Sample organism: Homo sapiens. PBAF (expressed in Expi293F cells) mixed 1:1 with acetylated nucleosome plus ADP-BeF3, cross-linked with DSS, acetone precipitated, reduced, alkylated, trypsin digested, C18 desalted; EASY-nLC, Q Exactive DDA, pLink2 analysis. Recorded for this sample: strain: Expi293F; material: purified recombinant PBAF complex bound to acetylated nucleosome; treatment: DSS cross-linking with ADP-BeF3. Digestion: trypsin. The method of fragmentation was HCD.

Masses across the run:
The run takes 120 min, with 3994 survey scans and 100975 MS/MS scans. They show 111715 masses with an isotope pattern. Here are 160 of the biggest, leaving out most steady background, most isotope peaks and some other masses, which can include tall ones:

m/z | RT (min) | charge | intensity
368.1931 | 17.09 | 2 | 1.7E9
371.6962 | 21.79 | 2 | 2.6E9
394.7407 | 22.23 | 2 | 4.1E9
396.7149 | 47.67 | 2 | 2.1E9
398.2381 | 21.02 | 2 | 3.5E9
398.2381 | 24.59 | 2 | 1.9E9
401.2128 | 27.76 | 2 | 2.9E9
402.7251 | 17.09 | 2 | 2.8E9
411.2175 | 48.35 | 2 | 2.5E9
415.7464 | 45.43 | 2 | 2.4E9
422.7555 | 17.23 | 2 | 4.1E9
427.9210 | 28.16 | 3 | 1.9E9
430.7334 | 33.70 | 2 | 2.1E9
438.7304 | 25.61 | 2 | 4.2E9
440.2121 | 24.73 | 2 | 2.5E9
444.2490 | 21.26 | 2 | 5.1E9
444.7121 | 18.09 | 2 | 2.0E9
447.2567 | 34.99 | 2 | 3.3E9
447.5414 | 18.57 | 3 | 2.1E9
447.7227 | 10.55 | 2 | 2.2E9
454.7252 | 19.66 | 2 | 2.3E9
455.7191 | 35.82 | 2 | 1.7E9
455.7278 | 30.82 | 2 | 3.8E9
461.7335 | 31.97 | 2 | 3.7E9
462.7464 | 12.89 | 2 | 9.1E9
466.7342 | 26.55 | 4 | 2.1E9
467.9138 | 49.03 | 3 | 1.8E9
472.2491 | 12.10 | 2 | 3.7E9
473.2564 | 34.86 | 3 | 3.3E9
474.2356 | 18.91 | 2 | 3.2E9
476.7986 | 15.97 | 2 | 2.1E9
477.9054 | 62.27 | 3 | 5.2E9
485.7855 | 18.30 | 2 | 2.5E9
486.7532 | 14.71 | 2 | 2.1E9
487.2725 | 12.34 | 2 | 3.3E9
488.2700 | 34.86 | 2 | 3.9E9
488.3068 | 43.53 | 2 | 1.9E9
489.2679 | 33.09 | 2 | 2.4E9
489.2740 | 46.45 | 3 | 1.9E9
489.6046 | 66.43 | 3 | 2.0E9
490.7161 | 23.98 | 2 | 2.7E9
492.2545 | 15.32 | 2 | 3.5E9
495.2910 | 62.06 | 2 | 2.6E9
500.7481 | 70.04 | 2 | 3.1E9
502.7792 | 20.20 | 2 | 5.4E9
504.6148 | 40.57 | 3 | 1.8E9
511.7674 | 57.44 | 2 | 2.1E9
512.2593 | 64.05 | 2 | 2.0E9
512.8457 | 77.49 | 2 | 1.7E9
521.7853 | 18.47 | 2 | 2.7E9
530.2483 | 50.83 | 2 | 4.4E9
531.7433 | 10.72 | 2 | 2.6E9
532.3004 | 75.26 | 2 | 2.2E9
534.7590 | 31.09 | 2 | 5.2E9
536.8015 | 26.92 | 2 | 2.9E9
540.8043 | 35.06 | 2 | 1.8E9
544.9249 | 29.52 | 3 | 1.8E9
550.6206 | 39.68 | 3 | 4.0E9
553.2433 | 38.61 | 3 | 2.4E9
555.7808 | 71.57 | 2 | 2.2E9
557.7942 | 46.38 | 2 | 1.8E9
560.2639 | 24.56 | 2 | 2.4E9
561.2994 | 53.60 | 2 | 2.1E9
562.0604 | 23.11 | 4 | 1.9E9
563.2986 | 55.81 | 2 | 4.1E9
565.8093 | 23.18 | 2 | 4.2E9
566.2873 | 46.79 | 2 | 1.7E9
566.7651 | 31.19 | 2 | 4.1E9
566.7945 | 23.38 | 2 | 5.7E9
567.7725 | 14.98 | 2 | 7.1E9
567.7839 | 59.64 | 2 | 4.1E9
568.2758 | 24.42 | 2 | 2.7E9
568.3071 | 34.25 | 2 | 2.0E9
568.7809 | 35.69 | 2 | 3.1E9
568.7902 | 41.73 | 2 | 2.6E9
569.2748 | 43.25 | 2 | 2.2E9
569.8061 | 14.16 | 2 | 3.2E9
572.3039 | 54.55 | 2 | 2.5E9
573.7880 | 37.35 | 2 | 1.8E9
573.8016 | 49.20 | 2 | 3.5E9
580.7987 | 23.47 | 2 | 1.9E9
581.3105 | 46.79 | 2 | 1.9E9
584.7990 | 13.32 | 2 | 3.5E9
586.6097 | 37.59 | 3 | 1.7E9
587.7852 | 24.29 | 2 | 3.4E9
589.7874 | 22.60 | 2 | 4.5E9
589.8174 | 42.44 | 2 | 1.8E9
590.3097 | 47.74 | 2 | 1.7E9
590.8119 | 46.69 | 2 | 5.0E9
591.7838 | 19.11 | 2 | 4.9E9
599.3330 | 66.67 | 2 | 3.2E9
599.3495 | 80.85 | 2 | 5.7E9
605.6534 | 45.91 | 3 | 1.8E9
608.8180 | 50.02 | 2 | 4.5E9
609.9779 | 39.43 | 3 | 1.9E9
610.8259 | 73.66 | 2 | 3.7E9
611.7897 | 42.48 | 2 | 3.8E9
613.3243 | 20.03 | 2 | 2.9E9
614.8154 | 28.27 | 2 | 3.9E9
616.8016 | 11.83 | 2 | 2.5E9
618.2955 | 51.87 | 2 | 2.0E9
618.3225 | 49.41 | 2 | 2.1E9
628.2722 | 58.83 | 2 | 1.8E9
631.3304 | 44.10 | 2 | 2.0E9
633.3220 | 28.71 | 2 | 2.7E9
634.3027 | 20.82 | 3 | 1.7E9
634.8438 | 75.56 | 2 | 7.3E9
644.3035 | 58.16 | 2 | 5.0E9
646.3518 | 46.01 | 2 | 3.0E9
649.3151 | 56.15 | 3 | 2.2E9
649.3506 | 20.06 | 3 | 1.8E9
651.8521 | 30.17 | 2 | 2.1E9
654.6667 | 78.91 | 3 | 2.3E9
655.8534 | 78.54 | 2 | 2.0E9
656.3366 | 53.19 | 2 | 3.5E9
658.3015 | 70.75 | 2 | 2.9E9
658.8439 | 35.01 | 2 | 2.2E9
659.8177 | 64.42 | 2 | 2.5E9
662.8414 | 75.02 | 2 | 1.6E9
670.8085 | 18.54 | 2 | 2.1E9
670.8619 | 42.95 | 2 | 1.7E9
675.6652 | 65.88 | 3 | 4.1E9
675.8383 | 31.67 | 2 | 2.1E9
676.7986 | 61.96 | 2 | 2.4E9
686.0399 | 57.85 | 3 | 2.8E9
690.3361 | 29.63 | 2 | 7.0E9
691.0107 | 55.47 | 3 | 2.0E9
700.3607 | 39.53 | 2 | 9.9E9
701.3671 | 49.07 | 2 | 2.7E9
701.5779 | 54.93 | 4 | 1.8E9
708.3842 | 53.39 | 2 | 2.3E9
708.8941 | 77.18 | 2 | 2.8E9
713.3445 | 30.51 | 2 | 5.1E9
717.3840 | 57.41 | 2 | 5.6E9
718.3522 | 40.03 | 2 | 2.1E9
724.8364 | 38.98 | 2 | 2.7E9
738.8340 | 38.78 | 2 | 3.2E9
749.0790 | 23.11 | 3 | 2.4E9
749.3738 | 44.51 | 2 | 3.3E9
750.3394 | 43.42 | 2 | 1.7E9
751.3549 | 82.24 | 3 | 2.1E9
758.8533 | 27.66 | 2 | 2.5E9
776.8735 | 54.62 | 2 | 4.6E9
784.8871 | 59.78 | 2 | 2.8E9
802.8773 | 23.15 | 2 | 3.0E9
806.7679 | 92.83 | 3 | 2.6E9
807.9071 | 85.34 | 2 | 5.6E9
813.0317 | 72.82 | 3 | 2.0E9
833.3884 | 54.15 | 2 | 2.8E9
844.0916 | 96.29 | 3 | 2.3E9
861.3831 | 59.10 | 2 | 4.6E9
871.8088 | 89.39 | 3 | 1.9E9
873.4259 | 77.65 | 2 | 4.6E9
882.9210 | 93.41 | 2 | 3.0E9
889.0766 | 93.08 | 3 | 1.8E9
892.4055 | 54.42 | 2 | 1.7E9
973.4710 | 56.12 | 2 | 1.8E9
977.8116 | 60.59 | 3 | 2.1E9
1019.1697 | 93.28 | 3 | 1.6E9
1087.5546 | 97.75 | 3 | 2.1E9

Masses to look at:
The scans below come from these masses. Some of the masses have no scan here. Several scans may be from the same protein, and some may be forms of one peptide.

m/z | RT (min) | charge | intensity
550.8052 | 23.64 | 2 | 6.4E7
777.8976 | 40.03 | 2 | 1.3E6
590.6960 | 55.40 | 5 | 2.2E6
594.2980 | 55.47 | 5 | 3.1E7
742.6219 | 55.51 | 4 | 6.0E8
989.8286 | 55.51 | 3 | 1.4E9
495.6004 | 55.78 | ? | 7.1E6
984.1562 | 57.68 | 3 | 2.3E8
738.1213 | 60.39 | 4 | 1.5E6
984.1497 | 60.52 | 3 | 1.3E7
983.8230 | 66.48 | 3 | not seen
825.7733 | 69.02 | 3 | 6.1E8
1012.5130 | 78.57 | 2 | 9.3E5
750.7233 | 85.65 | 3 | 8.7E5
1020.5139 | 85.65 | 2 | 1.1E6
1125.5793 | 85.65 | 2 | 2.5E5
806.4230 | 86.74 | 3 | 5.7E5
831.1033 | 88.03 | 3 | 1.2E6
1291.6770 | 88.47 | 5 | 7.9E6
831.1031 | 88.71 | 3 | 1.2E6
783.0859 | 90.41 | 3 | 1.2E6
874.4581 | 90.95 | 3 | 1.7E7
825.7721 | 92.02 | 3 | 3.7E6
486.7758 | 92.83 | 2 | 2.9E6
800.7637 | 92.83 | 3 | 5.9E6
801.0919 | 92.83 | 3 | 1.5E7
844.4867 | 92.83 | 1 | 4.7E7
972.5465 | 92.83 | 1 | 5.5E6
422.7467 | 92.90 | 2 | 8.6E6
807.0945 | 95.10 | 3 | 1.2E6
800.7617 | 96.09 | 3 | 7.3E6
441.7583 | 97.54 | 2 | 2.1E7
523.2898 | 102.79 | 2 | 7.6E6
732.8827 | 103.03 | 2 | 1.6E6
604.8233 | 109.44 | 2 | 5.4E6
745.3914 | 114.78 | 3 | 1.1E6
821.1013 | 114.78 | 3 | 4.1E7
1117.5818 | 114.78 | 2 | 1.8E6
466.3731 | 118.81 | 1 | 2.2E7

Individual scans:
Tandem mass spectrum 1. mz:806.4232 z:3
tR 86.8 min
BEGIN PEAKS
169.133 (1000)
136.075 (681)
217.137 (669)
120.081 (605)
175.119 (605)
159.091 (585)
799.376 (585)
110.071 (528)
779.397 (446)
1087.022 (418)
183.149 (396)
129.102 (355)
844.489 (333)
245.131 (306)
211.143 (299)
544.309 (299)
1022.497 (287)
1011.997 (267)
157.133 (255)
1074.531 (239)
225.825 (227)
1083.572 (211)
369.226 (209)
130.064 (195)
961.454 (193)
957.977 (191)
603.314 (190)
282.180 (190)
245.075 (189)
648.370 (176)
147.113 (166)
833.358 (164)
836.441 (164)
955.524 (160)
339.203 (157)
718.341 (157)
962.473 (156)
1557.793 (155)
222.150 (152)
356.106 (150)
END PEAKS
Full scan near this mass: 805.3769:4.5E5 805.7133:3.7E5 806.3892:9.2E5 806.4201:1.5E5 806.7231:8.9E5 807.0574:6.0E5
Hits:
1) AIPLPIQM[Oxidation]YYQQQ[Ammonia-loss]PVSTSVVR | 20%
2) AIPLPIQM[Oxidation]YYQQ[Ammonia-loss]QPVSTSVVR | 10%
3) AIPLPIQ[Ammonia-loss]M[Oxidation]YYQQQPVSTSVVR | 5%
The doubt is over which residue is modified.
Ion assignments (best match): imm(Y) 136.075, a2 157.133, y1 175.119, b3 282.180, int PIQ 339.203, y5-NH3 544.309, y6 648.370, y8 844.489, y9 955.524, y17++ 1011.997, y10 1083.572

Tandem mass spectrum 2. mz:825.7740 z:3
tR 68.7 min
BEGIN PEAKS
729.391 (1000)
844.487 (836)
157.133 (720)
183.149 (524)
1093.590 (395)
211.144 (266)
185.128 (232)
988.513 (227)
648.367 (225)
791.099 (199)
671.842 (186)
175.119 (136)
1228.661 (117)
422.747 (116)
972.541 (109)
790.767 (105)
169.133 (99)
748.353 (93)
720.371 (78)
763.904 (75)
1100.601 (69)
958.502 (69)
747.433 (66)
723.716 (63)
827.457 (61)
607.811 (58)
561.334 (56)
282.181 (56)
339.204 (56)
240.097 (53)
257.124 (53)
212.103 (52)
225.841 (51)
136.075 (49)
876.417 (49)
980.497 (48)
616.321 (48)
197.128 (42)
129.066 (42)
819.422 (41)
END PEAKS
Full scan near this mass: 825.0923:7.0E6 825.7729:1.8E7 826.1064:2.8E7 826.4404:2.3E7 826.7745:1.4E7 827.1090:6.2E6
Hits:
1) AIPLPIQM[Carbamidomethyl]YYQQQPVSTSVVR | 40%
2) [Carbamidomethyl]-AIPLPIQMYYQQQPVSTSVVR | 5%
The doubt is over which residue is modified.
Ion assignments (best match): imm(Y) 136.075, a2 157.133, int PV-CO 169.133, y1 175.119, int IP-CO 183.149, b2 185.128, int PV 197.128, int IP 211.144, int QQ 257.124, b3 282.181, int PIQ 339.204, y8++ 422.747, y5 561.334, y6 648.367, y7 747.433, y8-NH3 827.457, y8 844.487, y9 972.541, y10 1100.601, y11 1228.661

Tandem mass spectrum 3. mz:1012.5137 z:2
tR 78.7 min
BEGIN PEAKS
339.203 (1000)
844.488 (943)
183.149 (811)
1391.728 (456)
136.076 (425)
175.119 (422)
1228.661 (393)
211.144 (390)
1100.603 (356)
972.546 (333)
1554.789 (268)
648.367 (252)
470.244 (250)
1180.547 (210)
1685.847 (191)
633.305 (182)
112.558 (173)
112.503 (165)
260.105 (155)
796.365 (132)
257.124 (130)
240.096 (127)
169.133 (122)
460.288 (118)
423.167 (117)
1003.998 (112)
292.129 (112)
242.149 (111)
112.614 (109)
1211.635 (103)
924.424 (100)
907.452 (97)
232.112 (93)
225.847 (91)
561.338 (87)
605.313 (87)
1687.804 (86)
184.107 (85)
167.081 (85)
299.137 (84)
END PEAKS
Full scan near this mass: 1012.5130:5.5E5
Hits:
1) PIQMYYQQQPVSTSVVR | 99%
Ion assignments: imm(Y) 136.076, y1 175.119, a2 183.149, b2 211.144, int QM-CO 232.112, int IQ 242.149, int QQ 257.124, int QM 260.105, int YQ 292.129, b3 339.203, int QMY 423.167, y4 460.288, b4 470.244, y5 561.338, a5 605.313, b5 633.305, y6 648.367, b6 796.365, y8 844.488, y15++ 907.452, b7 924.424, y9 972.546, precursor-NH3++ 1003.998, y10 1100.603, b9 1180.547, y11-NH3 1211.635, y11 1228.661, y12 1391.728, y13 1554.789, y14 1685.847

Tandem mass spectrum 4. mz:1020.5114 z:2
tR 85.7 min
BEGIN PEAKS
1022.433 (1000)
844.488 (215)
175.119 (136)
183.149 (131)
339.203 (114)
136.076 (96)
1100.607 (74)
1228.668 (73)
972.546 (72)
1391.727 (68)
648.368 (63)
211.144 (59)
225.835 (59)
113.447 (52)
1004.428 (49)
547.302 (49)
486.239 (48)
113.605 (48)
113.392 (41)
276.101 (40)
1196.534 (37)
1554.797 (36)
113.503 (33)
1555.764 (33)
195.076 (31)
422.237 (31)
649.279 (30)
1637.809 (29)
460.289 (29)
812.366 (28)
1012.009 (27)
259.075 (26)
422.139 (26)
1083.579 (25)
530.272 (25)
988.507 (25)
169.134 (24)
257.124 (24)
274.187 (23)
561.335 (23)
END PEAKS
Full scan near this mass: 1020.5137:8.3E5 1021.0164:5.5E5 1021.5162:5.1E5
Compared with scan 3, the neutral mass is about 16.00 Da heavier. Shared peaks include scan 3's y5, y6, y8, y9, y10, y11, y12 and y13. Shifted by that mass: scan 3's b4 to 486.239, b6 to 812.366, b9 to 1196.534.
Hits:
1) PIQM[Oxidation]YYQQQPVSTSVVR | 99%
Ion assignments: imm(Y) 136.076, y1 175.119, a2 183.149, b2 211.144, int QQ 257.124, y2 274.187, int QM[Oxidation] 276.101, b3 339.203, b4-CH4SO 422.237, y4 460.289, b4 486.239, y5 561.335, y6 648.368, b6 812.366, y8 844.488, y9 972.546, precursor-NH3++ 1012.009, y10-NH3 1083.579, y10 1100.607, b9 1196.534, y11 1228.668, y12 1391.727, y13 1554.797

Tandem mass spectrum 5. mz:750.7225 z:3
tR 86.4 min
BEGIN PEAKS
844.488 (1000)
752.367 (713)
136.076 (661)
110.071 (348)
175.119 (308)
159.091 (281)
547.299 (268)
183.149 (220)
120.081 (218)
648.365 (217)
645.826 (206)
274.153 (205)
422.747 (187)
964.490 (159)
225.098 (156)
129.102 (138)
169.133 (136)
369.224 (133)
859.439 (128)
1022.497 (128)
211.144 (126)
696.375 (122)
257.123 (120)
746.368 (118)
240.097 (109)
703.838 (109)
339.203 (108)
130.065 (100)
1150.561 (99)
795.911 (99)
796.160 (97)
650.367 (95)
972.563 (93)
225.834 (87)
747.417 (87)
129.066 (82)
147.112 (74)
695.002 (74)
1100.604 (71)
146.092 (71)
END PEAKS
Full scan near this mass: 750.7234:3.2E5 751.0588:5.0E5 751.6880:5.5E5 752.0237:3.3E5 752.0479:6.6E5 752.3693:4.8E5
Relative to scan 4, this peptide measures about 210.14 Da heavier. The two peak together, so the shorter may have broken off the longer in the ion source. Recurring here: scan 4's b2, y1, y6, y8 and y10. Moved by the same mass: scan 4's b4 to 696.375 (b6 here), b6 to 1022.497 (b8 here).
Hits:
1) PLPIQM[Oxidation]YYQQQPVSTSVVR | 98%
Ion assignments: imm(Y) 136.076, y1 175.119, a2 183.149, b2 211.144, int QQ 257.123, int PIQ 339.203, y8++ 422.747, y6 648.365, b6 696.375, y8 844.488, b7 859.439, b8 1022.497, y10 1100.604, b9 1150.561

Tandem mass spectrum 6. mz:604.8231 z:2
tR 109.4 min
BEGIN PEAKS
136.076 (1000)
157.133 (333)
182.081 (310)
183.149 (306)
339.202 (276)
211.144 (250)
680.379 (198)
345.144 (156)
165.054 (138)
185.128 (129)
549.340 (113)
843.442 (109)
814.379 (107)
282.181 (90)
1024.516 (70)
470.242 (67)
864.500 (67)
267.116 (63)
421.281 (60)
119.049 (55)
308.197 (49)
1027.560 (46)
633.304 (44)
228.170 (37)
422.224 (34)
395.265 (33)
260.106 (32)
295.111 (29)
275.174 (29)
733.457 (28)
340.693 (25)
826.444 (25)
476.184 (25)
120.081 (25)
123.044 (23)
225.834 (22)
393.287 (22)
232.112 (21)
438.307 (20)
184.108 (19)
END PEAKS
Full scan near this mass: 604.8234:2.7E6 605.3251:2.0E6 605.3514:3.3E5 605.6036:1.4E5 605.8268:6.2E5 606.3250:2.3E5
Hits:
1) AIPLPIQMYY | 99%
Ion assignments: imm(Y) 136.076, a2 157.133, y1 182.081, int IP-CO 183.149, b2 185.128, int IP 211.144, int QM-CO 232.112, int QM 260.106, int MY-CO 267.116, b3 282.181, int MY 295.111, int PLP 308.197, int PIQ 339.202, y2 345.144, b4 395.265, int IPLP 421.281, int PIQM 470.242, y3 476.184, int PLPIQ 549.340, int PIQMY 633.304, int PLPIQM 680.379, b7 733.457, y6 814.379, b8 864.500, y8 1024.516, b9 1027.560

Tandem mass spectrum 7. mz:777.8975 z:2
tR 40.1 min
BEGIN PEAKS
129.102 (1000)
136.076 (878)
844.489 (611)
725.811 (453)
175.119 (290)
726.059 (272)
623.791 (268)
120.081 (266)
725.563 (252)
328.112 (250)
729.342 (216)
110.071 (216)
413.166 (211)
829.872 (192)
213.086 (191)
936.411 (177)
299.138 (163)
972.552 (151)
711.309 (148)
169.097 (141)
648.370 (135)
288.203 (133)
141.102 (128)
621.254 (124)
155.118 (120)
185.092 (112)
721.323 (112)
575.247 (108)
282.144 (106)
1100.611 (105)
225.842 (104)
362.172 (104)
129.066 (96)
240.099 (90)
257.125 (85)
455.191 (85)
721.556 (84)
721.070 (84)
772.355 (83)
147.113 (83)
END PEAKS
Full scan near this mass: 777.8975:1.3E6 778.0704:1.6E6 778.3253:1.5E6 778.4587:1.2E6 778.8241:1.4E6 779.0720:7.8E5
Compared with scan 3, this peptide measures about 469.23 Da lighter. The peaks in common include that scan's y1, y6, y8, y9 and y10. Shifted by that mass: scan 3's b7 to 455.191 (b3 here), b9 to 711.309 (b5 here).
Hits:
1) YYQQQPVSTSVVR | 90%
Ion assignments: imm(Y) 136.076, y1 175.119, a2 299.138, b3 455.191, y6 648.370, b5 711.309, y8 844.489, y9 972.552, y10 1100.611

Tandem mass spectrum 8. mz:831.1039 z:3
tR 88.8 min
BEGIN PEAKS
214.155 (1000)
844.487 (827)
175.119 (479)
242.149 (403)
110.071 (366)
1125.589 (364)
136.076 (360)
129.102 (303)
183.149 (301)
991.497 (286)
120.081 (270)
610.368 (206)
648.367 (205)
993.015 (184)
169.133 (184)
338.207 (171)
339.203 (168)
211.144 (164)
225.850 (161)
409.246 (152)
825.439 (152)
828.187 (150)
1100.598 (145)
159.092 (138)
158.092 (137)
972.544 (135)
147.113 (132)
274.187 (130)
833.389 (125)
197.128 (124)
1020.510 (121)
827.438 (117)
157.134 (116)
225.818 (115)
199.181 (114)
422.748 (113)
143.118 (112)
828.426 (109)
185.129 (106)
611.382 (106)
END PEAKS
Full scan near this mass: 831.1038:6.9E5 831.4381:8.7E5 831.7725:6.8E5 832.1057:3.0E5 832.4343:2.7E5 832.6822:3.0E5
Hits:
1) [Carbamidomethyl]-AIPLPIQM[Oxidation]YYQQQPVSTSVVR | 35%
Ion assignments: imm(Y) 136.076, y1-NH3 158.092, int PV-CO 169.133, y1 175.119, int IP-CO 183.149, int PV 197.128, int IP 211.144, a2 214.155, b2 242.149, y2 274.187, b3 339.203, y8++ 422.748, y6 648.367, y8 844.487, y9 972.544, y17++ 1020.510, y19++ 1125.589

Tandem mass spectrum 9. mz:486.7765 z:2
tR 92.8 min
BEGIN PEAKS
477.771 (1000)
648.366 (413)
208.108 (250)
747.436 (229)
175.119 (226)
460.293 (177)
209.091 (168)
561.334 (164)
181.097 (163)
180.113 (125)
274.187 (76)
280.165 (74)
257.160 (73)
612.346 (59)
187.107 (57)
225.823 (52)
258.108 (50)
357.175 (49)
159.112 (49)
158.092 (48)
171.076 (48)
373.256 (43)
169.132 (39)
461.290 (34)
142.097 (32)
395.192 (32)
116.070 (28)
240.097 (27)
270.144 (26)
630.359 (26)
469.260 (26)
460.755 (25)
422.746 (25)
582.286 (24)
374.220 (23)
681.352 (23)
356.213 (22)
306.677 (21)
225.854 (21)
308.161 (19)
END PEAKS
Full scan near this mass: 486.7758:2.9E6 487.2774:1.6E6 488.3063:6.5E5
Relative to scan 3, this peptide measures about 1051.47 Da lighter. Recurring here: scan 3's y1, y5 and y6.
Hits:
1) QPVSTSVVR | 99%
Ion assignments: y1-NH3 158.092, int VS-CO 159.112, y1 175.119, int VS 187.107, b2-H2O 208.108, b2-NH3 209.091, y2-NH3 257.160, y2 274.187, b3-NH3 308.161, y3 373.256, y7++ 374.220, b4-NH3 395.192, y8++ 422.746, precursor-H2O++ 477.771, y5 561.334, b6-H2O 582.286, y6-H2O 630.359, y6 648.366, b7-H2O 681.352, y7 747.436

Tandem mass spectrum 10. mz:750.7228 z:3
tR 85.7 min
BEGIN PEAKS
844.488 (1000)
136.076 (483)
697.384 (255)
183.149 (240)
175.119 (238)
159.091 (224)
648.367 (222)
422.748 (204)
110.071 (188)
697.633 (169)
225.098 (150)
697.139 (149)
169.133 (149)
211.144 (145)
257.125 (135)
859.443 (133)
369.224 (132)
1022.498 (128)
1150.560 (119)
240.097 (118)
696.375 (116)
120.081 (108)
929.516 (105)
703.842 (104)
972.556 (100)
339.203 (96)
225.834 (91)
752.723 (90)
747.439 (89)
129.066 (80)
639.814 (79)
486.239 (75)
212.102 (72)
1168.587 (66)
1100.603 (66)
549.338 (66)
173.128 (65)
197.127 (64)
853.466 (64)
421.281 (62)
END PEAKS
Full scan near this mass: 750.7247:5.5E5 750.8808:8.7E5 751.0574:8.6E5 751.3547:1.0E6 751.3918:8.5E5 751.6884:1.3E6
Same precursor as scan 5. Recurring here: scan 5's b7, b8, b9, y1, y6, y8, y8++ and y10.
Hits:
1) PLPIQM[Oxidation]YYQQQPVSTSVVR | 99%
Ion assignments: imm(Y) 136.076, int PV-CO 169.133, y1 175.119, a2 183.149, int PV 197.127, b2 211.144, int QQ 257.125, int PIQ 339.203, b4 421.281, y8++ 422.748, int PIQM[Oxidation] 486.239, b5 549.338, y6 648.367, b6 696.375, y7 747.439, y8 844.488, b7 859.443, y9 972.556, b8 1022.498, y10 1100.603, b9 1150.560

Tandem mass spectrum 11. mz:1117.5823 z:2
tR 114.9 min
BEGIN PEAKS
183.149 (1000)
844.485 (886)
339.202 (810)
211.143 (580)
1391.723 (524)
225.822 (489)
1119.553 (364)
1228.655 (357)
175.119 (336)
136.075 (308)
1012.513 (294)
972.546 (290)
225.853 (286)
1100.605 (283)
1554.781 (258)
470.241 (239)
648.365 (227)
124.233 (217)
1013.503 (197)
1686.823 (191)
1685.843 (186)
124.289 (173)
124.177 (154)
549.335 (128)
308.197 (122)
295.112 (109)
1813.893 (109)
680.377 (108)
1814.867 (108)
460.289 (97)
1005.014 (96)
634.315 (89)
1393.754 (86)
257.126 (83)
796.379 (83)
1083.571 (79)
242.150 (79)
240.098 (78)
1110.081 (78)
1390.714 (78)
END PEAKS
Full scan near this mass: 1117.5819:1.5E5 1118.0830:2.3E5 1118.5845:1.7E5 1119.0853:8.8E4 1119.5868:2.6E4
Against scan 5, this peptide measures about 16.00 Da lighter. Shared peaks include that scan's b2, y1, y6, y8 and y10. Shifted by that mass: that scan's b6 to 680.377.
Hits:
1) PLPIQMYYQQQPVSTSVVR | 99%
Ion assignments: imm(Y) 136.075, y1 175.119, a2 183.149, b2 211.143, int IQ 242.150, int QQ 257.126, int MY 295.112, b3 308.197, int PIQ 339.202, y4 460.289, int PIQM 470.241, b5 549.335, y6 648.365, b6 680.377, y8 844.485, y9 972.546, y17++ 1012.513, y10-NH3 1083.571, y10 1100.605, y11 1228.655, y12 1391.723, y13 1554.781, y14 1685.843, y15 1813.893

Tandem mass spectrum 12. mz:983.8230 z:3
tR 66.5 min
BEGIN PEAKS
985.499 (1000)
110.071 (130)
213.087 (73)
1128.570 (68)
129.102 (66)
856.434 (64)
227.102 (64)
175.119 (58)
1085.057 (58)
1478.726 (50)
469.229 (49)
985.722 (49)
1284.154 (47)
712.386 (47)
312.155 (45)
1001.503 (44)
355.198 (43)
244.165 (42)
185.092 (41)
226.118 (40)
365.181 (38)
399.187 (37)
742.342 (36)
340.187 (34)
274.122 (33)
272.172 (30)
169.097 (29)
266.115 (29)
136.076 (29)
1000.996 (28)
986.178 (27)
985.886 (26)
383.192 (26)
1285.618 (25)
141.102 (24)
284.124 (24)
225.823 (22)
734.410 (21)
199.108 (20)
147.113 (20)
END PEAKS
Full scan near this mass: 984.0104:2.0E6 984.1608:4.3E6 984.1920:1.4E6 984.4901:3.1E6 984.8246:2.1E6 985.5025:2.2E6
Hits:
1) VD[Dehydrated]SVPDVSPAPSPAGIPHGSQTIGNHFQR | 20%
2) VDS[Dehydrated]VPDVSPAPSPAGIPHGSQTIGNHFQR | 15%
The doubt is over which residue is modified.
Ion assignments (best match): imm(H) 110.071, a2 169.097, y1 175.119, int PAG 226.118, b3-H2O 266.115, b3 284.124, int VPD 312.155, a4 355.198, b4-H2O 365.181, b4 383.192, int SVPD 399.187, y19++ 1000.996, y19++ isotope 1001.503, y21++ 1085.057, y22++ 1128.570, y25++ 1284.154, y13 1478.726

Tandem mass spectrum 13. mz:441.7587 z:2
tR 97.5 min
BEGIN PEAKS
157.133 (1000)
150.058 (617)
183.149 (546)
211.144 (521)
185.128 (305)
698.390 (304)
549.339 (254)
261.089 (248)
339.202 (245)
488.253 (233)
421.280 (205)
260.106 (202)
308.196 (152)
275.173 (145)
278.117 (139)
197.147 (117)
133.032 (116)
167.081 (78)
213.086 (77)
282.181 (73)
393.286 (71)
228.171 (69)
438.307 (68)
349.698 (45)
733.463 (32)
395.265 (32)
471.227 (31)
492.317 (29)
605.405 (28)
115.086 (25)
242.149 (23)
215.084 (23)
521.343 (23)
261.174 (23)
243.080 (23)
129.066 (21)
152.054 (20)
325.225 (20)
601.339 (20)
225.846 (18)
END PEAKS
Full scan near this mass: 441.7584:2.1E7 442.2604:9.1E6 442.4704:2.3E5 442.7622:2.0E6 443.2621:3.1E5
Compared with scan 6, the neutral mass is about 326.13 Da lighter. The peaks in common include that scan's b2, b3, b4 and b7. Moved by the same mass: scan 6's y3 to 150.058 (y1 here), y6 to 488.253 (y4 here), y8 to 698.390 (y6 here).
Hits:
1) AIPLPIQM | 99%
Ion assignments: y1 150.058, a2 157.133, int IP-CO 183.149, b2 185.128, int IP 211.144, int IQ 242.149, y2-H2O 260.106, y2-NH3 261.089, y2 278.117, b3 282.181, int PLP 308.196, int PIQ 339.202, b4 395.265, int IPLP 421.280, y4-NH3 471.227, y4 488.253, b5 492.317, int PLPIQ 549.339, y5 601.339, b6 605.405, y6 698.390, b7 733.463

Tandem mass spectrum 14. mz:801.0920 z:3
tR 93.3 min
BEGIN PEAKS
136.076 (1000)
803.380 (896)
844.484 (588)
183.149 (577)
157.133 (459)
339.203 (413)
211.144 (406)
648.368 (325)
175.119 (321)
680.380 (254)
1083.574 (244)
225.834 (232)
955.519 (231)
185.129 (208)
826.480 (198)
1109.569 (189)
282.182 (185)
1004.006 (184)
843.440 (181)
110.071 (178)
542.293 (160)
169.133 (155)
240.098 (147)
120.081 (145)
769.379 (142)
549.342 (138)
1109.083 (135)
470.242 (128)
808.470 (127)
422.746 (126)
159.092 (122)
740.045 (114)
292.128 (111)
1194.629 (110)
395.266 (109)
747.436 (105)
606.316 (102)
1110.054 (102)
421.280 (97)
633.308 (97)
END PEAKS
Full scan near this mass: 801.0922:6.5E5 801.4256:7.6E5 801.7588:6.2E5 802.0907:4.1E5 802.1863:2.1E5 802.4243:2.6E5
Relative to scan 11, this peptide measures about 167.10 Da heavier. Shared peaks include scan 11's y1, y6 and y8.
Hits:
1) AIPLPIQMYYQQQ[Ammonia-loss]PVSTSVVR | 50%
2) AIPLPIQMYYQQ[Ammonia-loss]QPVSTSVVR | 20%
The doubt is over which residue is modified.
Ion assignments (best match): imm(Y) 136.076, a2 157.133, y1 175.119, int IP-CO 183.149, b2 185.129, int IP 211.144, int QQ[Ammonia-loss] 240.098, b3 282.182, int YQ 292.128, int PIQ 339.203, b4 395.266, int IPLP 421.280, y8++ 422.746, int PIQM 470.242, y10++ 542.293, int PLPIQ 549.342, y11++ 606.316, int PIQMY 633.308, y6 648.368, int PLPIQM 680.380, y7 747.436, y13++ 769.379, y8-H2O 826.480, y8 844.484, y9 955.519, y17++ 1004.006, y10 1083.574, y19++ 1109.083

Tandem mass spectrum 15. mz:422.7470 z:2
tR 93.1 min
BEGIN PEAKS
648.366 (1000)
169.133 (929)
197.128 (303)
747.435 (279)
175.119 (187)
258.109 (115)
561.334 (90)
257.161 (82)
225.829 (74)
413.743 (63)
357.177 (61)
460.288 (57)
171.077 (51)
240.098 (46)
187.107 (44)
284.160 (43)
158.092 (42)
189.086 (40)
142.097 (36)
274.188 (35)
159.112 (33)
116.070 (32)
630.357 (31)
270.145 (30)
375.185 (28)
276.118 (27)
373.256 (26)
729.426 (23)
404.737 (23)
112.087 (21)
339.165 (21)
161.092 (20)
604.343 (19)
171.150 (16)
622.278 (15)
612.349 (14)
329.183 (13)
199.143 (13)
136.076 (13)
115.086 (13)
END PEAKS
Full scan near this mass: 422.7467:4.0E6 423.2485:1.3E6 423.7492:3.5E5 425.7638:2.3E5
Compared with scan 9, the neutral mass is about 128.06 Da lighter. The peaks in common include scan 9's y1, y2, y3, y5, y6 and y7.
Hits:
1) PVSTSVVR | 99%
Ion assignments: imm(R-NH3) 112.087, y1-NH3 158.092, int VS-CO 159.112, int ST-CO 161.092, a2 169.133, int ST-H2O 171.077, int VV-CO 171.150, y1 175.119, int VS 187.107, int ST 189.086, b2 197.128, int VV 199.143, y2-NH3 257.161, int STS-H2O 258.109, y2 274.188, int STS 276.118, b3 284.160, y3 373.256, int VSTS 375.185, precursor-H2O++ 413.743, y4 460.288, y5 561.334, y6-H2O 630.357, y6 648.366, y7-H2O 729.426, y7 747.435

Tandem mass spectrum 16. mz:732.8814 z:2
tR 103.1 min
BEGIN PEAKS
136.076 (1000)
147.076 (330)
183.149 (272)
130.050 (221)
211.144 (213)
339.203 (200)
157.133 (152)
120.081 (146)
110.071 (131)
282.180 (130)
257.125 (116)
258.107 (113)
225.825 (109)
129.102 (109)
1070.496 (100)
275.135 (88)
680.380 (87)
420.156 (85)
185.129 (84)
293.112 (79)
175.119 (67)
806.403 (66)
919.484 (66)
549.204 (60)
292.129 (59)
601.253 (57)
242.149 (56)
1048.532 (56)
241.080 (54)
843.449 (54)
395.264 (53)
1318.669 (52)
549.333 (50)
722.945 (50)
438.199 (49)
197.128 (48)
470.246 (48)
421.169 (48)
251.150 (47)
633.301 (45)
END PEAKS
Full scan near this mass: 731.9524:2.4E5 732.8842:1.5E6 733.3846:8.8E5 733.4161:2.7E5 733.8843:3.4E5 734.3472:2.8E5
Against scan 6, this peptide measures about 256.12 Da heavier. Shared peaks include that scan's b2, b3 and b4. Shifted by that mass: that scan's y1 to 438.199 (y3 here), y2 to 601.253 (y4 here), y6 to 1070.496 (y8 here).
Hits:
1) AIPLPIQMYYQQ | 99%
Ion assignments: y1-NH3 130.050, imm(Y) 136.076, y1 147.076, a2 157.133, int IP-CO 183.149, b2 185.129, int IP 211.144, int IQ 242.149, y2-H2O 257.125, y2-NH3 258.107, y2 275.135, b3 282.180, int YQ 292.129, int PIQ 339.203, b4 395.264, y3-NH3 421.169, y3 438.199, int PIQM 470.246, y4 601.253, int PIQMY 633.301, int PLPIQM 680.380, y8 1070.496, b11 1318.669

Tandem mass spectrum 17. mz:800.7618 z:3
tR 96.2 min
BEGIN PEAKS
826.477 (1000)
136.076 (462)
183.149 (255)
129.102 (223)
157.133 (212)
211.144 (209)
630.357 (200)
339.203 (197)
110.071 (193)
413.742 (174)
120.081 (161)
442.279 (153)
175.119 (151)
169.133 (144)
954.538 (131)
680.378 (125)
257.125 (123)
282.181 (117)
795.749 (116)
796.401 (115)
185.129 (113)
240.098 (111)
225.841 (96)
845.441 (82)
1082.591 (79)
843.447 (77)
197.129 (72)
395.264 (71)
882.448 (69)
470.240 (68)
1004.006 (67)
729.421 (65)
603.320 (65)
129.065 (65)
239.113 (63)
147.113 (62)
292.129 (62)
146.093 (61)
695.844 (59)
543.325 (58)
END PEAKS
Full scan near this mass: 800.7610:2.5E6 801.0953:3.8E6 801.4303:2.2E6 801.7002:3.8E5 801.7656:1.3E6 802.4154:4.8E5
Compared with scan 16, this peptide measures about 935.52 Da heavier. The peaks in common include scan 16's b2, b3 and b4. Moved by the same mass: that scan's y1 to 1082.591 (y10 here).
Hits:
1) AIPLPIQMYYQQQPVSTS[Dehydrated]VVR | 80%
2) AIPLPIQMYYQQQPVST[Dehydrated]SVVR | 5%
The doubt is over which residue is modified.
Ion assignments (best match): imm(Y) 136.076, a2 157.133, int PV-CO 169.133, y1 175.119, int IP-CO 183.149, b2 185.129, int PV 197.129, int IP 211.144, int QQ 257.125, b3 282.181, int YQ 292.129, int PIQ 339.203, b4 395.264, y8++ 413.742, y4 442.279, int PIQM 470.240, y5 543.325, y6 630.357, int PLPIQM 680.378, y7 729.421, y8 826.477, y9 954.538, y10 1082.591

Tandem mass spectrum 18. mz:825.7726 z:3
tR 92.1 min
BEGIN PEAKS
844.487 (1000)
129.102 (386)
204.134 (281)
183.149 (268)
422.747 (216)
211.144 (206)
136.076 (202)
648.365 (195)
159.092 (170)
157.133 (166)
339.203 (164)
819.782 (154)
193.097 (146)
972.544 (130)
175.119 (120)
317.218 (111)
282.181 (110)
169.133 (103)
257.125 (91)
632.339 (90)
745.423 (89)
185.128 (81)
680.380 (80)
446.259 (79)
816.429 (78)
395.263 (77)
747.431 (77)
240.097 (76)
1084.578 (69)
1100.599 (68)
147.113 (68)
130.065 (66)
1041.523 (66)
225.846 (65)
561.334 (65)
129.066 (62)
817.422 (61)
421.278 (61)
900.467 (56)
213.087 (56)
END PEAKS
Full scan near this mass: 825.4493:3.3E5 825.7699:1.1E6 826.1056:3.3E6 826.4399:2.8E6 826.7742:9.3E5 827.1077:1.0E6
Relative to scan 11, the neutral mass is about 241.15 Da heavier. The peaks in common include scan 11's y1, y6, y8, y9 and y10.
Hits:
1) AIPLPIQM[Carbamidomethyl]YYQQQPVSTSVVR | 60%
2) [Carbamidomethyl]-AIPLPIQMYYQQQPVSTSVVR | 5%
The doubt is over which residue is modified.
Ion assignments (best match): imm(Y) 136.076, a2 157.133, y1 175.119, int IP-CO 183.149, b2 185.128, int IP 211.144, int QQ 257.125, b3 282.181, int PIQ 339.203, b4 395.263, int IPLP 421.278, y8++ 422.747, y5 561.334, y6 648.365, y7 747.431, y8 844.487, y9 972.544, b9 1084.578, y10 1100.599

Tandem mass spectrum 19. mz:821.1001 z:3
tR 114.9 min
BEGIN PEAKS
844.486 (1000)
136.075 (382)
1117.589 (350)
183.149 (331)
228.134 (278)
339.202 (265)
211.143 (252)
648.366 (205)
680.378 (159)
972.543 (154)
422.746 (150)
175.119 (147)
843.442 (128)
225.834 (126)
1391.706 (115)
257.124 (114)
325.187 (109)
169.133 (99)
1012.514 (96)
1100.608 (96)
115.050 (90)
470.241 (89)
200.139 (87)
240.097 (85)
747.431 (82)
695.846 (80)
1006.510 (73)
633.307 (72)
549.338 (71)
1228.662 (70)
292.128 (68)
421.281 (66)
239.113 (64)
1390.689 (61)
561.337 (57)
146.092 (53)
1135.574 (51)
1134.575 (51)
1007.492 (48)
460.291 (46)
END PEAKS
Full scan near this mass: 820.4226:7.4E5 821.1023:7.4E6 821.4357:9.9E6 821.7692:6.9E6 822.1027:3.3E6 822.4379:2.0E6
Compared with scan 11, the neutral mass is about 227.13 Da heavier. The two peak together, so the shorter may have broken off the longer in the ion source. The peaks in common include scan 11's y1, y4, y6, y8, y9, y10, y11 and y17++.
Hits:
1) [Carbamyl]-AIPLPIQMYYQQQPVSTSVVR | 85%
Ion assignments: b1 115.050, imm(Y) 136.075, y1 175.119, int IP-CO 183.149, a2 200.139, int IP 211.143, b2 228.134, int QQ 257.124, int YQ 292.128, b3 325.187, int PIQ 339.202, int IPLP 421.281, y8++ 422.746, y4 460.291, int PIQM 470.241, int PLPIQ 549.338, y5 561.337, int PIQMY 633.307, y6 648.366, int PLPIQM 680.378, y7 747.431, y8 844.486, y9 972.543, y17++ 1012.514, y10 1100.608, y19++ 1117.589, y11 1228.662

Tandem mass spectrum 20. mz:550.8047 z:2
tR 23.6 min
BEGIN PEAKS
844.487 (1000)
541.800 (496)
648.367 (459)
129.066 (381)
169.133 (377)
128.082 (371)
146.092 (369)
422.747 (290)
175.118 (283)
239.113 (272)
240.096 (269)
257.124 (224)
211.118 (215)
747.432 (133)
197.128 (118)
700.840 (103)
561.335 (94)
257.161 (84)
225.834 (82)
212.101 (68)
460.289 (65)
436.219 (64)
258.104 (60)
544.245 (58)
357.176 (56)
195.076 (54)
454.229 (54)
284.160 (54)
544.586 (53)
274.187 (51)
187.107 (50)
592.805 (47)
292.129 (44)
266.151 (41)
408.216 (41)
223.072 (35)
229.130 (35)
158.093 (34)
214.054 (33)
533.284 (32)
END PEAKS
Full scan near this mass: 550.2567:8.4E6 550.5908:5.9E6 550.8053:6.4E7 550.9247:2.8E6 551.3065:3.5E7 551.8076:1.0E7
Relative to scan 9, the neutral mass is about 128.06 Da heavier. Recurring here: that scan's y1, y2, y5, y6, y7 and y8++.
Hits:
1) QQPVSTSVVR | 99%
Ion assignments: y1-NH3 158.093, int PV-CO 169.133, y1 175.118, int VS 187.107, int PV 197.128, a2 229.130, b2-H2O 239.113, b2-NH3 240.096, b2 257.124, y2-NH3 257.161, int PVS-H2O 266.151, y2 274.187, int PVS 284.160, y8++ 422.747, b4-NH3 436.219, y4 460.289, precursor-H2O++ 541.800, y5 561.335, y6 648.367, y7 747.432, y8 844.487

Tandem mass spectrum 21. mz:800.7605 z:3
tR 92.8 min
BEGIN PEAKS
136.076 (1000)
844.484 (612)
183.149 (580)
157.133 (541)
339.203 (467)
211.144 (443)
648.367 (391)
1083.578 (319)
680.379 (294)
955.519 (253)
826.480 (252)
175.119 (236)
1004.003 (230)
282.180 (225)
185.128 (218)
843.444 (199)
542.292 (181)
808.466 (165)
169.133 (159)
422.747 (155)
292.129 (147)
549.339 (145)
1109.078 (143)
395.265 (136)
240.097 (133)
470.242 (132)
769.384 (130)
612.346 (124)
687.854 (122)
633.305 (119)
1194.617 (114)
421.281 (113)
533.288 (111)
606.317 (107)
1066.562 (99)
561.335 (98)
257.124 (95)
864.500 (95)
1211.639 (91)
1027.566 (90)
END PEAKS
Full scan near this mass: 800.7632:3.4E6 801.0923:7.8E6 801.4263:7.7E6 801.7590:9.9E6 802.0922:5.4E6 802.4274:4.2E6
Hits: none found

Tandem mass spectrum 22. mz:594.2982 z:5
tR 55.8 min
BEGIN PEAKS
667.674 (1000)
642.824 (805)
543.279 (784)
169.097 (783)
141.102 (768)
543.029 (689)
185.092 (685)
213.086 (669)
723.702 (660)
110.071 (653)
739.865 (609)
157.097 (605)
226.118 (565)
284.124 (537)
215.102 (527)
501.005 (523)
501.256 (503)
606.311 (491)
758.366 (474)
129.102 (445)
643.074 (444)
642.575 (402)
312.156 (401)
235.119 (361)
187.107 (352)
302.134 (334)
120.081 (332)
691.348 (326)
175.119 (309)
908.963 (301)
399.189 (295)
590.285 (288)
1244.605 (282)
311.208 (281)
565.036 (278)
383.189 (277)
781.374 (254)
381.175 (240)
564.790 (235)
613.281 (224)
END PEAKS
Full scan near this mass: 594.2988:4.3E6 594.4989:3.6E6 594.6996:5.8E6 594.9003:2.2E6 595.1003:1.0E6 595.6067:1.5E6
Hits:
1) VDSVPDVSPAPSPAGIPHGSQTIGNHFQR | 90%
Ion assignments: imm(H) 110.071, imm(F) 120.081, int PA-CO 141.102, int SP-CO 157.097, int PA 169.097, y1 175.119, int SP 185.092, a2 187.107, int PD 213.086, b2 215.102, int PAG 226.118, int PH 235.119, b3-H2O 284.124, b3 302.134, int VPD 312.156, b4-H2O 383.189, int DSVP 399.189, y17+++ 606.311, b6 613.281, y19+++ 667.674, y21+++ 723.702, y13++ 739.865, y6 758.366, b8-H2O 781.374, y17++ 908.963, y11 1244.605

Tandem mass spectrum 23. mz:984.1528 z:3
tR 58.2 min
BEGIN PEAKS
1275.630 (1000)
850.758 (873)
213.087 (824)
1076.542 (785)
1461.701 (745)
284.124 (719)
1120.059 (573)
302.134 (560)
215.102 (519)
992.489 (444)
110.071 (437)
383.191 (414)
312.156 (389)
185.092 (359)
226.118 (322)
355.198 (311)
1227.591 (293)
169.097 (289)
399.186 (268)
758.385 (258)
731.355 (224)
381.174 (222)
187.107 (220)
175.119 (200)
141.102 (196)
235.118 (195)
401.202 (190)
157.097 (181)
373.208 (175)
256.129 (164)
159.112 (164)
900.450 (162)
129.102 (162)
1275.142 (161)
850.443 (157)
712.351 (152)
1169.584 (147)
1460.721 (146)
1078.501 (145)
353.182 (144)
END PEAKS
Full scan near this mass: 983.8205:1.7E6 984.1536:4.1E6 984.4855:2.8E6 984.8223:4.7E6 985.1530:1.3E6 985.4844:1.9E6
Hits:
1) VDSVPDVSPAPSPAGIPHGSQTIGN[Ammonia-loss]HFQR | 20%
2) VDSVPDVSPAPSPAGIPHGSQTIGNHFQ[Ammonia-loss]R | 10%
3) VDSVPDVSPAPSPAGIPHGSQ[Ammonia-loss]TIGNHFQR | 10%
The doubt is over which residue is modified.
Ion assignments (best match): imm(H) 110.071, int PA-CO 141.102, int SP-CO 157.097, int PA 169.097, y1 175.119, int SP 185.092, a2 187.107, int PD 213.087, b2 215.102, int PAG 226.118, int PH 235.118, int SPA 256.129, b3-H2O 284.124, b3 302.134, int VPD 312.156, int SPAP 353.182, int VSPA 355.198, a4 373.208, b4-H2O 383.191, int DSVP 399.186, b4 401.202, b7 712.351, y13++ 731.355, y17++ 900.450, y19++ 992.489, y21++ 1076.542, y22++ 1120.059, y23++ 1169.584, y11 1227.591, y25++ 1275.630, y13 1461.701

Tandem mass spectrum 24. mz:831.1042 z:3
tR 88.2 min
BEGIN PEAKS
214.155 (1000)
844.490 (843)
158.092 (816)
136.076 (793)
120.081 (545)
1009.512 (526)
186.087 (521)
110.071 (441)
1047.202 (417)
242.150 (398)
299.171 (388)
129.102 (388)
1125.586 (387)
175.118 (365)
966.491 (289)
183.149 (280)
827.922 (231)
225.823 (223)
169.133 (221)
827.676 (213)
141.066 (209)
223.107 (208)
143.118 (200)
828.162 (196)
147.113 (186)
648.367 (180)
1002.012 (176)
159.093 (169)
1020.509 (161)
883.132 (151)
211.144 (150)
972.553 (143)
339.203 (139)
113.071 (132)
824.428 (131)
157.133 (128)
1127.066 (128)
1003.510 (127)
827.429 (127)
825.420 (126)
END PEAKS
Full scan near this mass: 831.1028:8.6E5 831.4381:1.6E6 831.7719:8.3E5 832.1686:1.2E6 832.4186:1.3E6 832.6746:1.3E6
Hits:
1) [Carbamidomethyl]-AIPLPIQM[Oxidation]YYQQQPVSTSVVR | 40%
Ion assignments: imm(Y) 136.076, y1-NH3 158.092, y1 175.118, int IP-CO 183.149, int IP 211.144, a2 214.155, b2 242.150, b3 339.203, y6 648.367, precursor-NH3+++ 825.420, y8 844.490, y9 972.553, y17++ 1020.509, y19++ 1125.586

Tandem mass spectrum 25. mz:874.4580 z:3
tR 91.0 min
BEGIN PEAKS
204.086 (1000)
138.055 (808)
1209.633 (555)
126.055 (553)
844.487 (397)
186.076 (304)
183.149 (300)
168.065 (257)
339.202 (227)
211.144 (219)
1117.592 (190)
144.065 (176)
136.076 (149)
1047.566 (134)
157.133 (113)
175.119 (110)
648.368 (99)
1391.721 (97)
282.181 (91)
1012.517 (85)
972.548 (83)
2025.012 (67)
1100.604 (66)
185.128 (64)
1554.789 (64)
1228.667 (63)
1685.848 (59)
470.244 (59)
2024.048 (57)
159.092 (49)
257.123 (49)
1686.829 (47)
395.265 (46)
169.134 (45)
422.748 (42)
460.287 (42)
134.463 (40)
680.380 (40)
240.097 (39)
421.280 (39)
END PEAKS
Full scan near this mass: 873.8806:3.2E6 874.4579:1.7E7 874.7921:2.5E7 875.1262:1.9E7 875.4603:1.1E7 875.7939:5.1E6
Hits: unassigned

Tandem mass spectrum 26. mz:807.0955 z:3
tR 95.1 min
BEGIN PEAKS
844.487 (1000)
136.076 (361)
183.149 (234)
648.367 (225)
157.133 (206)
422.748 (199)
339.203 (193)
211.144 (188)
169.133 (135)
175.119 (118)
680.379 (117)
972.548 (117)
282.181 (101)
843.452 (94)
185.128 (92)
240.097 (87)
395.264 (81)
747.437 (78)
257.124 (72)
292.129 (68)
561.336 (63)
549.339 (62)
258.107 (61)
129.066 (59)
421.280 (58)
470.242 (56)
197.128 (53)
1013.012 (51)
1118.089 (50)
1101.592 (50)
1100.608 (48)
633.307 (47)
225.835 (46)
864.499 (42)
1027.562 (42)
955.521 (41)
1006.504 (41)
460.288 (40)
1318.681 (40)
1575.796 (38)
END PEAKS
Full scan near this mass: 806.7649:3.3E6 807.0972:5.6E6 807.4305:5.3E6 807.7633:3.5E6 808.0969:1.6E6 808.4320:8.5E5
Hits:
1) AIPLPIQMYYQQ[Deamidated]QPVSTSVVR | 45%
2) AIPLPIQMYYQQQPVSTSVVR at M+1 | 40%
3) AIPLPIQMYYQ[Deamidated]QQPVSTSVVR | 10%
Ion assignments (best match): imm(Y) 136.076, a2 157.133, int PV-CO 169.133, y1 175.119, int IP-CO 183.149, b2 185.128, int PV 197.128, int IP 211.144, int QQ[Deamidated] 258.107, b3 282.181, int YQ 292.129, int PIQ 339.203, b4 395.264, int IPLP 421.280, y8++ 422.748, y4 460.288, int PIQM 470.242, int PLPIQ 549.339, y5 561.336, int PIQMY 633.307, y6 648.367, int PLPIQM 680.379, y7 747.437, y8 844.487, b8 864.499, y9-NH3 955.521, y9 972.548, y17++ 1013.012, b9 1027.562, y10 1101.592, b11 1318.681, b13 1575.796

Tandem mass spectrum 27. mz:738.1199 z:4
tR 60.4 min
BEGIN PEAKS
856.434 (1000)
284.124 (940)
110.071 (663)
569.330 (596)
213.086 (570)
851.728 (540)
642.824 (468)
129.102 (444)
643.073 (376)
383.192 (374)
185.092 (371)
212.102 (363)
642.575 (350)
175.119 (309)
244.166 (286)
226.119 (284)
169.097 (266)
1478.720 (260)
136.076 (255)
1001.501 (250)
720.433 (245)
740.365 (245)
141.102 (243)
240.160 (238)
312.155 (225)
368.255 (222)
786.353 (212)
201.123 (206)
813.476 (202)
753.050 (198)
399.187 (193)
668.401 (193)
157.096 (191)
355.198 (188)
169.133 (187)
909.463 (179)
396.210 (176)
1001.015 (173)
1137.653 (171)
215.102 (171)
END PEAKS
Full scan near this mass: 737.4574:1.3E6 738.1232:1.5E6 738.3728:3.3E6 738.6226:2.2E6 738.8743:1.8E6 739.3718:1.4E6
Hits:
1) VDSVPD[Dehydrated]VSPAPSPAGIPHGSQTIGNHFQR | 15%
2) VDSVPDVS[Dehydrated]PAPSPAGIPHGSQTIGNHFQR | 10%
3) VDS[Dehydrated]VPDVSPAPSPAGIPHGSQTIGNHFQR | 10%
The doubt is over which residue is modified.
Ion assignments (best match): imm(H) 110.071, y1 175.119, b2 215.102, int PAG 226.119, b3-H2O 284.124, int VSPA 355.198, b4-H2O 383.192, int DSVP 399.187, y19++ 1001.015, y13 1478.720

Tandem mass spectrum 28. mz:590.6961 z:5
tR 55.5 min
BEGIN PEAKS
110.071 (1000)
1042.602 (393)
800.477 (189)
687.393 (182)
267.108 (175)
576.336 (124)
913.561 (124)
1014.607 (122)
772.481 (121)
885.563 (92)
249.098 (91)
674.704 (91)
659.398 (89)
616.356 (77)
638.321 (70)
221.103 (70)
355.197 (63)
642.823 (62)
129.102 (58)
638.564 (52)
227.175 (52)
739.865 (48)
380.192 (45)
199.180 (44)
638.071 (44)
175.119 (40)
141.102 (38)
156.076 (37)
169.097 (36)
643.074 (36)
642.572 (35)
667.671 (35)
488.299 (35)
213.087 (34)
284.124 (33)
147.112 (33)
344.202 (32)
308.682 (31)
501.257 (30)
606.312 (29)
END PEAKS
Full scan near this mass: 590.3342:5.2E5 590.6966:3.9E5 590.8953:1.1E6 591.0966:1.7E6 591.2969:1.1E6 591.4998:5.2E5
Hits: not identified

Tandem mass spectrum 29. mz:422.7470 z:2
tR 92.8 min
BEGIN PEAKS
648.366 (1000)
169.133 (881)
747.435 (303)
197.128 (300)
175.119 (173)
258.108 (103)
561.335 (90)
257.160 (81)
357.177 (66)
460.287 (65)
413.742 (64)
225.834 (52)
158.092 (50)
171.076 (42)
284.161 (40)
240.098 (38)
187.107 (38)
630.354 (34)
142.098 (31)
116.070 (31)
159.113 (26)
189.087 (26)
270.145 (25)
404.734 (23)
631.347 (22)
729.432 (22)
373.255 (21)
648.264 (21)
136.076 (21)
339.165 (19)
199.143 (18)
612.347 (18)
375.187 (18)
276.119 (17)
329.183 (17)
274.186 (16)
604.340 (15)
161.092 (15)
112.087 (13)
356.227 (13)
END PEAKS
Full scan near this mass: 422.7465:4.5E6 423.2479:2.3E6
Same precursor as scan 15 and at about the same time. Recurring here: that scan's b3, y1, y2, y3, y4, y5, y6 and y7.
Hits:
1) PVSTSVVR | 99%
Ion assignments: imm(R-NH3) 112.087, y1-NH3 158.092, int VS-CO 159.113, int ST-CO 161.092, a2 169.133, int ST-H2O 171.076, y1 175.119, int VS 187.107, int ST 189.087, b2 197.128, int VV 199.143, y2-NH3 257.160, int STS-H2O 258.108, y2 274.186, int STS 276.119, b3 284.161, y3-NH3 356.227, y3 373.255, int VSTS 375.187, precursor-H2O++ 413.742, y4 460.287, y5 561.335, y6-H2O 630.354, y6 648.366, y7 747.435

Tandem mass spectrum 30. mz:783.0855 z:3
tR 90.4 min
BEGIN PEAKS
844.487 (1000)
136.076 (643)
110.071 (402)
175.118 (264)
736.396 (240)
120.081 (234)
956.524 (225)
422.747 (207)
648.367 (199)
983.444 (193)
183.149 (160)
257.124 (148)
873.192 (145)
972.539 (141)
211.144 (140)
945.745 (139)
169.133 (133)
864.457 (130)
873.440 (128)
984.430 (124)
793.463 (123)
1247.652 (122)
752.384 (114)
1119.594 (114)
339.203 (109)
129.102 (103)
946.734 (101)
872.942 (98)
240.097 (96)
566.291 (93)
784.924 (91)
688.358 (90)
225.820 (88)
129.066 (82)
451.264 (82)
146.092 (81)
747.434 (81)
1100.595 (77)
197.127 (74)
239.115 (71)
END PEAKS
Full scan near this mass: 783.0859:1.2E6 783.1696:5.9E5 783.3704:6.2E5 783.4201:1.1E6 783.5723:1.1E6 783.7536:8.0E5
Compared with scan 11, this peptide measures about 113.08 Da heavier. Shared peaks include that scan's y1, y6, y8, y9 and y10. Shifted by that mass: that scan's b6 to 793.463 (b7 here).
Hits:
1) IPLPIQMYYQQQPVSTSVVR | 99%
Ion assignments: imm(Y) 136.076, int PV-CO 169.133, y1 175.118, a2 183.149, int PV 197.127, b2 211.144, int QQ 257.124, int PIQ 339.203, y8++ 422.747, y6 648.367, y7 747.434, b7 793.463, y8 844.487, b8 956.524, y9 972.539, y10 1100.595, b9 1119.594, b10 1247.652

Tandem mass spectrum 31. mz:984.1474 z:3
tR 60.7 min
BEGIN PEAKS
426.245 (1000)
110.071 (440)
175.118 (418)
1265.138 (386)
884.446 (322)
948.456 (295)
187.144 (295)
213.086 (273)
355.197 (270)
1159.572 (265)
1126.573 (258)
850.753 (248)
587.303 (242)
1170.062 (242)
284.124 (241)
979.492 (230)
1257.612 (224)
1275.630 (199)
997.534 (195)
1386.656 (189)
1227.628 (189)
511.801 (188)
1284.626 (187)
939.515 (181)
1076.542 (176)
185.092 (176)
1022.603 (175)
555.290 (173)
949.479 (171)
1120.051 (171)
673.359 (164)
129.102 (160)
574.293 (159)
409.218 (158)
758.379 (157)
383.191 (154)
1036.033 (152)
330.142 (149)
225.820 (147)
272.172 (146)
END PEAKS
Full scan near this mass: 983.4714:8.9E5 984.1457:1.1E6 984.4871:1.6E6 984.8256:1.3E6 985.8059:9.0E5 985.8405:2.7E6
Hits:
1) VDSVPDVSPAPSPAGIPHGSQ[Ammonia-loss]TIGNHFQR | 25%
2) VDSVPDVSPAPSPAGIPHGSQTIGN[Ammonia-loss]HFQR | 5%
The doubt is over which residue is modified.
Ion assignments (best match): imm(H) 110.071, y1 175.118, b3-H2O 284.124, int VSPA 355.197, b4-H2O 383.191, y4 587.303, y6 758.379, b10-H2O 949.479, y21++ 1076.542, y22++ 1120.051, y25++ 1275.630

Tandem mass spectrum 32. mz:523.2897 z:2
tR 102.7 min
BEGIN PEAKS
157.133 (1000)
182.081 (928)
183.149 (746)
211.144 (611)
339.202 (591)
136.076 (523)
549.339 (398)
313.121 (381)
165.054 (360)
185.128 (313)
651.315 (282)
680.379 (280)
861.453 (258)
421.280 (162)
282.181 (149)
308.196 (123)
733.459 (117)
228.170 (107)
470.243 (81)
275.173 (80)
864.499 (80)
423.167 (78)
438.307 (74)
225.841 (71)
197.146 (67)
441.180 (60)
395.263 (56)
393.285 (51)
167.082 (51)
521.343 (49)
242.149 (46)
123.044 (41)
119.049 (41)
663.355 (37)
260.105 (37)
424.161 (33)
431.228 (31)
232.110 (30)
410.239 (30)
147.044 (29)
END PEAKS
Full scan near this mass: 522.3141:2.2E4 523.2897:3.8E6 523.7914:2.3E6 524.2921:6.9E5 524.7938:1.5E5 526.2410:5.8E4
Against scan 13, the neutral mass is about 163.06 Da heavier. The peaks in common include scan 13's b2, b3, b4 and b7. Moved by the same mass: scan 13's y1 to 313.121 (y2 here), y2 to 441.180 (y3 here), y4 to 651.315 (y5 here), y6 to 861.453 (y7 here).
Hits:
1) AIPLPIQMY | 99%
Ion assignments: imm(Y) 136.076, a2 157.133, y1 182.081, int IP-CO 183.149, b2 185.128, int IP 211.144, int QM-CO 232.110, int IQ 242.149, int QM 260.105, b3 282.181, int PLP 308.196, y2 313.121, int PIQ 339.202, b4 395.263, int IPLP 421.280, y3-H2O 423.167, y3 441.180, int PIQM 470.243, int PLPIQ 549.339, y5 651.315, int PLPIQM 680.379, b7 733.459, y7 861.453, b8 864.499

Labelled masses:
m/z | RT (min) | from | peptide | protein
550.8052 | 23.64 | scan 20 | QQPVSTSVVR | ARID2
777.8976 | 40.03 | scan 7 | YYQQQPVSTSVVR | ARID2
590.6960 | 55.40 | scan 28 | unknown | -
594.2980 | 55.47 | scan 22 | VDSVPDVSPAPSPAGIPHGSQTIGNHFQR | ARID2
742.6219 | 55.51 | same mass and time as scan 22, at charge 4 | VDSVPDVSPAPSPAGIPHGSQTIGNHFQR | ARID2
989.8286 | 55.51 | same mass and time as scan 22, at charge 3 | VDSVPDVSPAPSPAGIPHGSQTIGNHFQR | ARID2
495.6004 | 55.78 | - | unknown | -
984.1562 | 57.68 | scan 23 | VDSVPDVSPAPSPAGIPHGSQTIGN[Ammonia-loss]HFQR (only a guess) | ARID2, if the peptide is right
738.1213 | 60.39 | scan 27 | VDSVPD[Dehydrated]VSPAPSPAGIPHGSQTIGNHFQR (only a guess) | ARID2, if the peptide is right
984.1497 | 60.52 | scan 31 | VDSVPDVSPAPSPAGIPHGSQ[Ammonia-loss]TIGNHFQR (only a guess) | ARID2, if the peptide is right
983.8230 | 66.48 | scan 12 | VD[Dehydrated]SVPDVSPAPSPAGIPHGSQTIGNHFQR (only a guess) | ARID2, if the peptide is right
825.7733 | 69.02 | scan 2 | AIPLPIQM[Carbamidomethyl]YYQQQPVSTSVVR (only a guess) | ARID2, if the peptide is right
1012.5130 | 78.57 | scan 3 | PIQMYYQQQPVSTSVVR | ARID2
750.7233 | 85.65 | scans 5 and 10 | PLPIQM[Oxidation]YYQQQPVSTSVVR | ARID2
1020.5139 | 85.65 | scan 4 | PIQM[Oxidation]YYQQQPVSTSVVR | ARID2
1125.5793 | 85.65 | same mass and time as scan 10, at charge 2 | PLPIQM[Oxidation]YYQQQPVSTSVVR | ARID2
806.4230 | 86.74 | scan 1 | AIPLPIQM[Oxidation]YYQQQ[Ammonia-loss]PVSTSVVR (only a guess) | ARID2, if the peptide is right
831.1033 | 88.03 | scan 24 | [Carbamidomethyl]-AIPLPIQM[Oxidation]YYQQQPVSTSVVR (only a guess) | ARID2, if the peptide is right
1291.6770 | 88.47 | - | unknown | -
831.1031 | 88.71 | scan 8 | [Carbamidomethyl]-AIPLPIQM[Oxidation]YYQQQPVSTSVVR (only a guess) | ARID2, if the peptide is right
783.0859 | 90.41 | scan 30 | IPLPIQMYYQQQPVSTSVVR | ARID2
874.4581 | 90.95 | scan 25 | unknown | -
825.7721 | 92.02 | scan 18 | AIPLPIQM[Carbamidomethyl]YYQQQPVSTSVVR (uncertain) | ARID2, if the peptide is right
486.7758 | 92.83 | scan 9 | QPVSTSVVR | ARID2
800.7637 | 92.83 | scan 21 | unknown | -
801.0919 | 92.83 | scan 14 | AIPLPIQMYYQQQ[Ammonia-loss]PVSTSVVR (uncertain) | ARID2, if the peptide is right
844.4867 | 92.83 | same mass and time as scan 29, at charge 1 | PVSTSVVR | ARID2
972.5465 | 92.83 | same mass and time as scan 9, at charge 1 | QPVSTSVVR | ARID2
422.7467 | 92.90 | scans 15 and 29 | PVSTSVVR | ARID2
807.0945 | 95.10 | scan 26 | AIPLPIQMYYQQ[Deamidated]QPVSTSVVR (modification uncertain) | ARID2
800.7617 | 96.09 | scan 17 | AIPLPIQMYYQQQPVSTS[Dehydrated]VVR (site uncertain) | ARID2
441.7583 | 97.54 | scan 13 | AIPLPIQM | ARID2
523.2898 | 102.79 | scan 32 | AIPLPIQMY | ARID2
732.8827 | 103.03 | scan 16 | AIPLPIQMYYQQ | ARID2
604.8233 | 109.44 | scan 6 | AIPLPIQMYY | ARID2
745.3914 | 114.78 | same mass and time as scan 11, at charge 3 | PLPIQMYYQQQPVSTSVVR | ARID2
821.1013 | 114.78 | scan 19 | [Carbamyl]-AIPLPIQMYYQQQPVSTSVVR | ARID2
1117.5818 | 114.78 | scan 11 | PLPIQMYYQQQPVSTSVVR | ARID2
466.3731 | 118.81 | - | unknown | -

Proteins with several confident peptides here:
- Scans 3, 4, 5, 6, 7, 9, 10, 11, 13, 15, 16, 17, 19, 20, 22, 26, 29, 30 and 32: 13 peptides of AT-rich interactive domain-containing protein 2 (ARID2, Q68CP9). These scans cover residues 603-652 of its 1835 residues. Scans 1, 2, 8, 12, 14, 18, 23, 24, 27 and 31 may belong here too.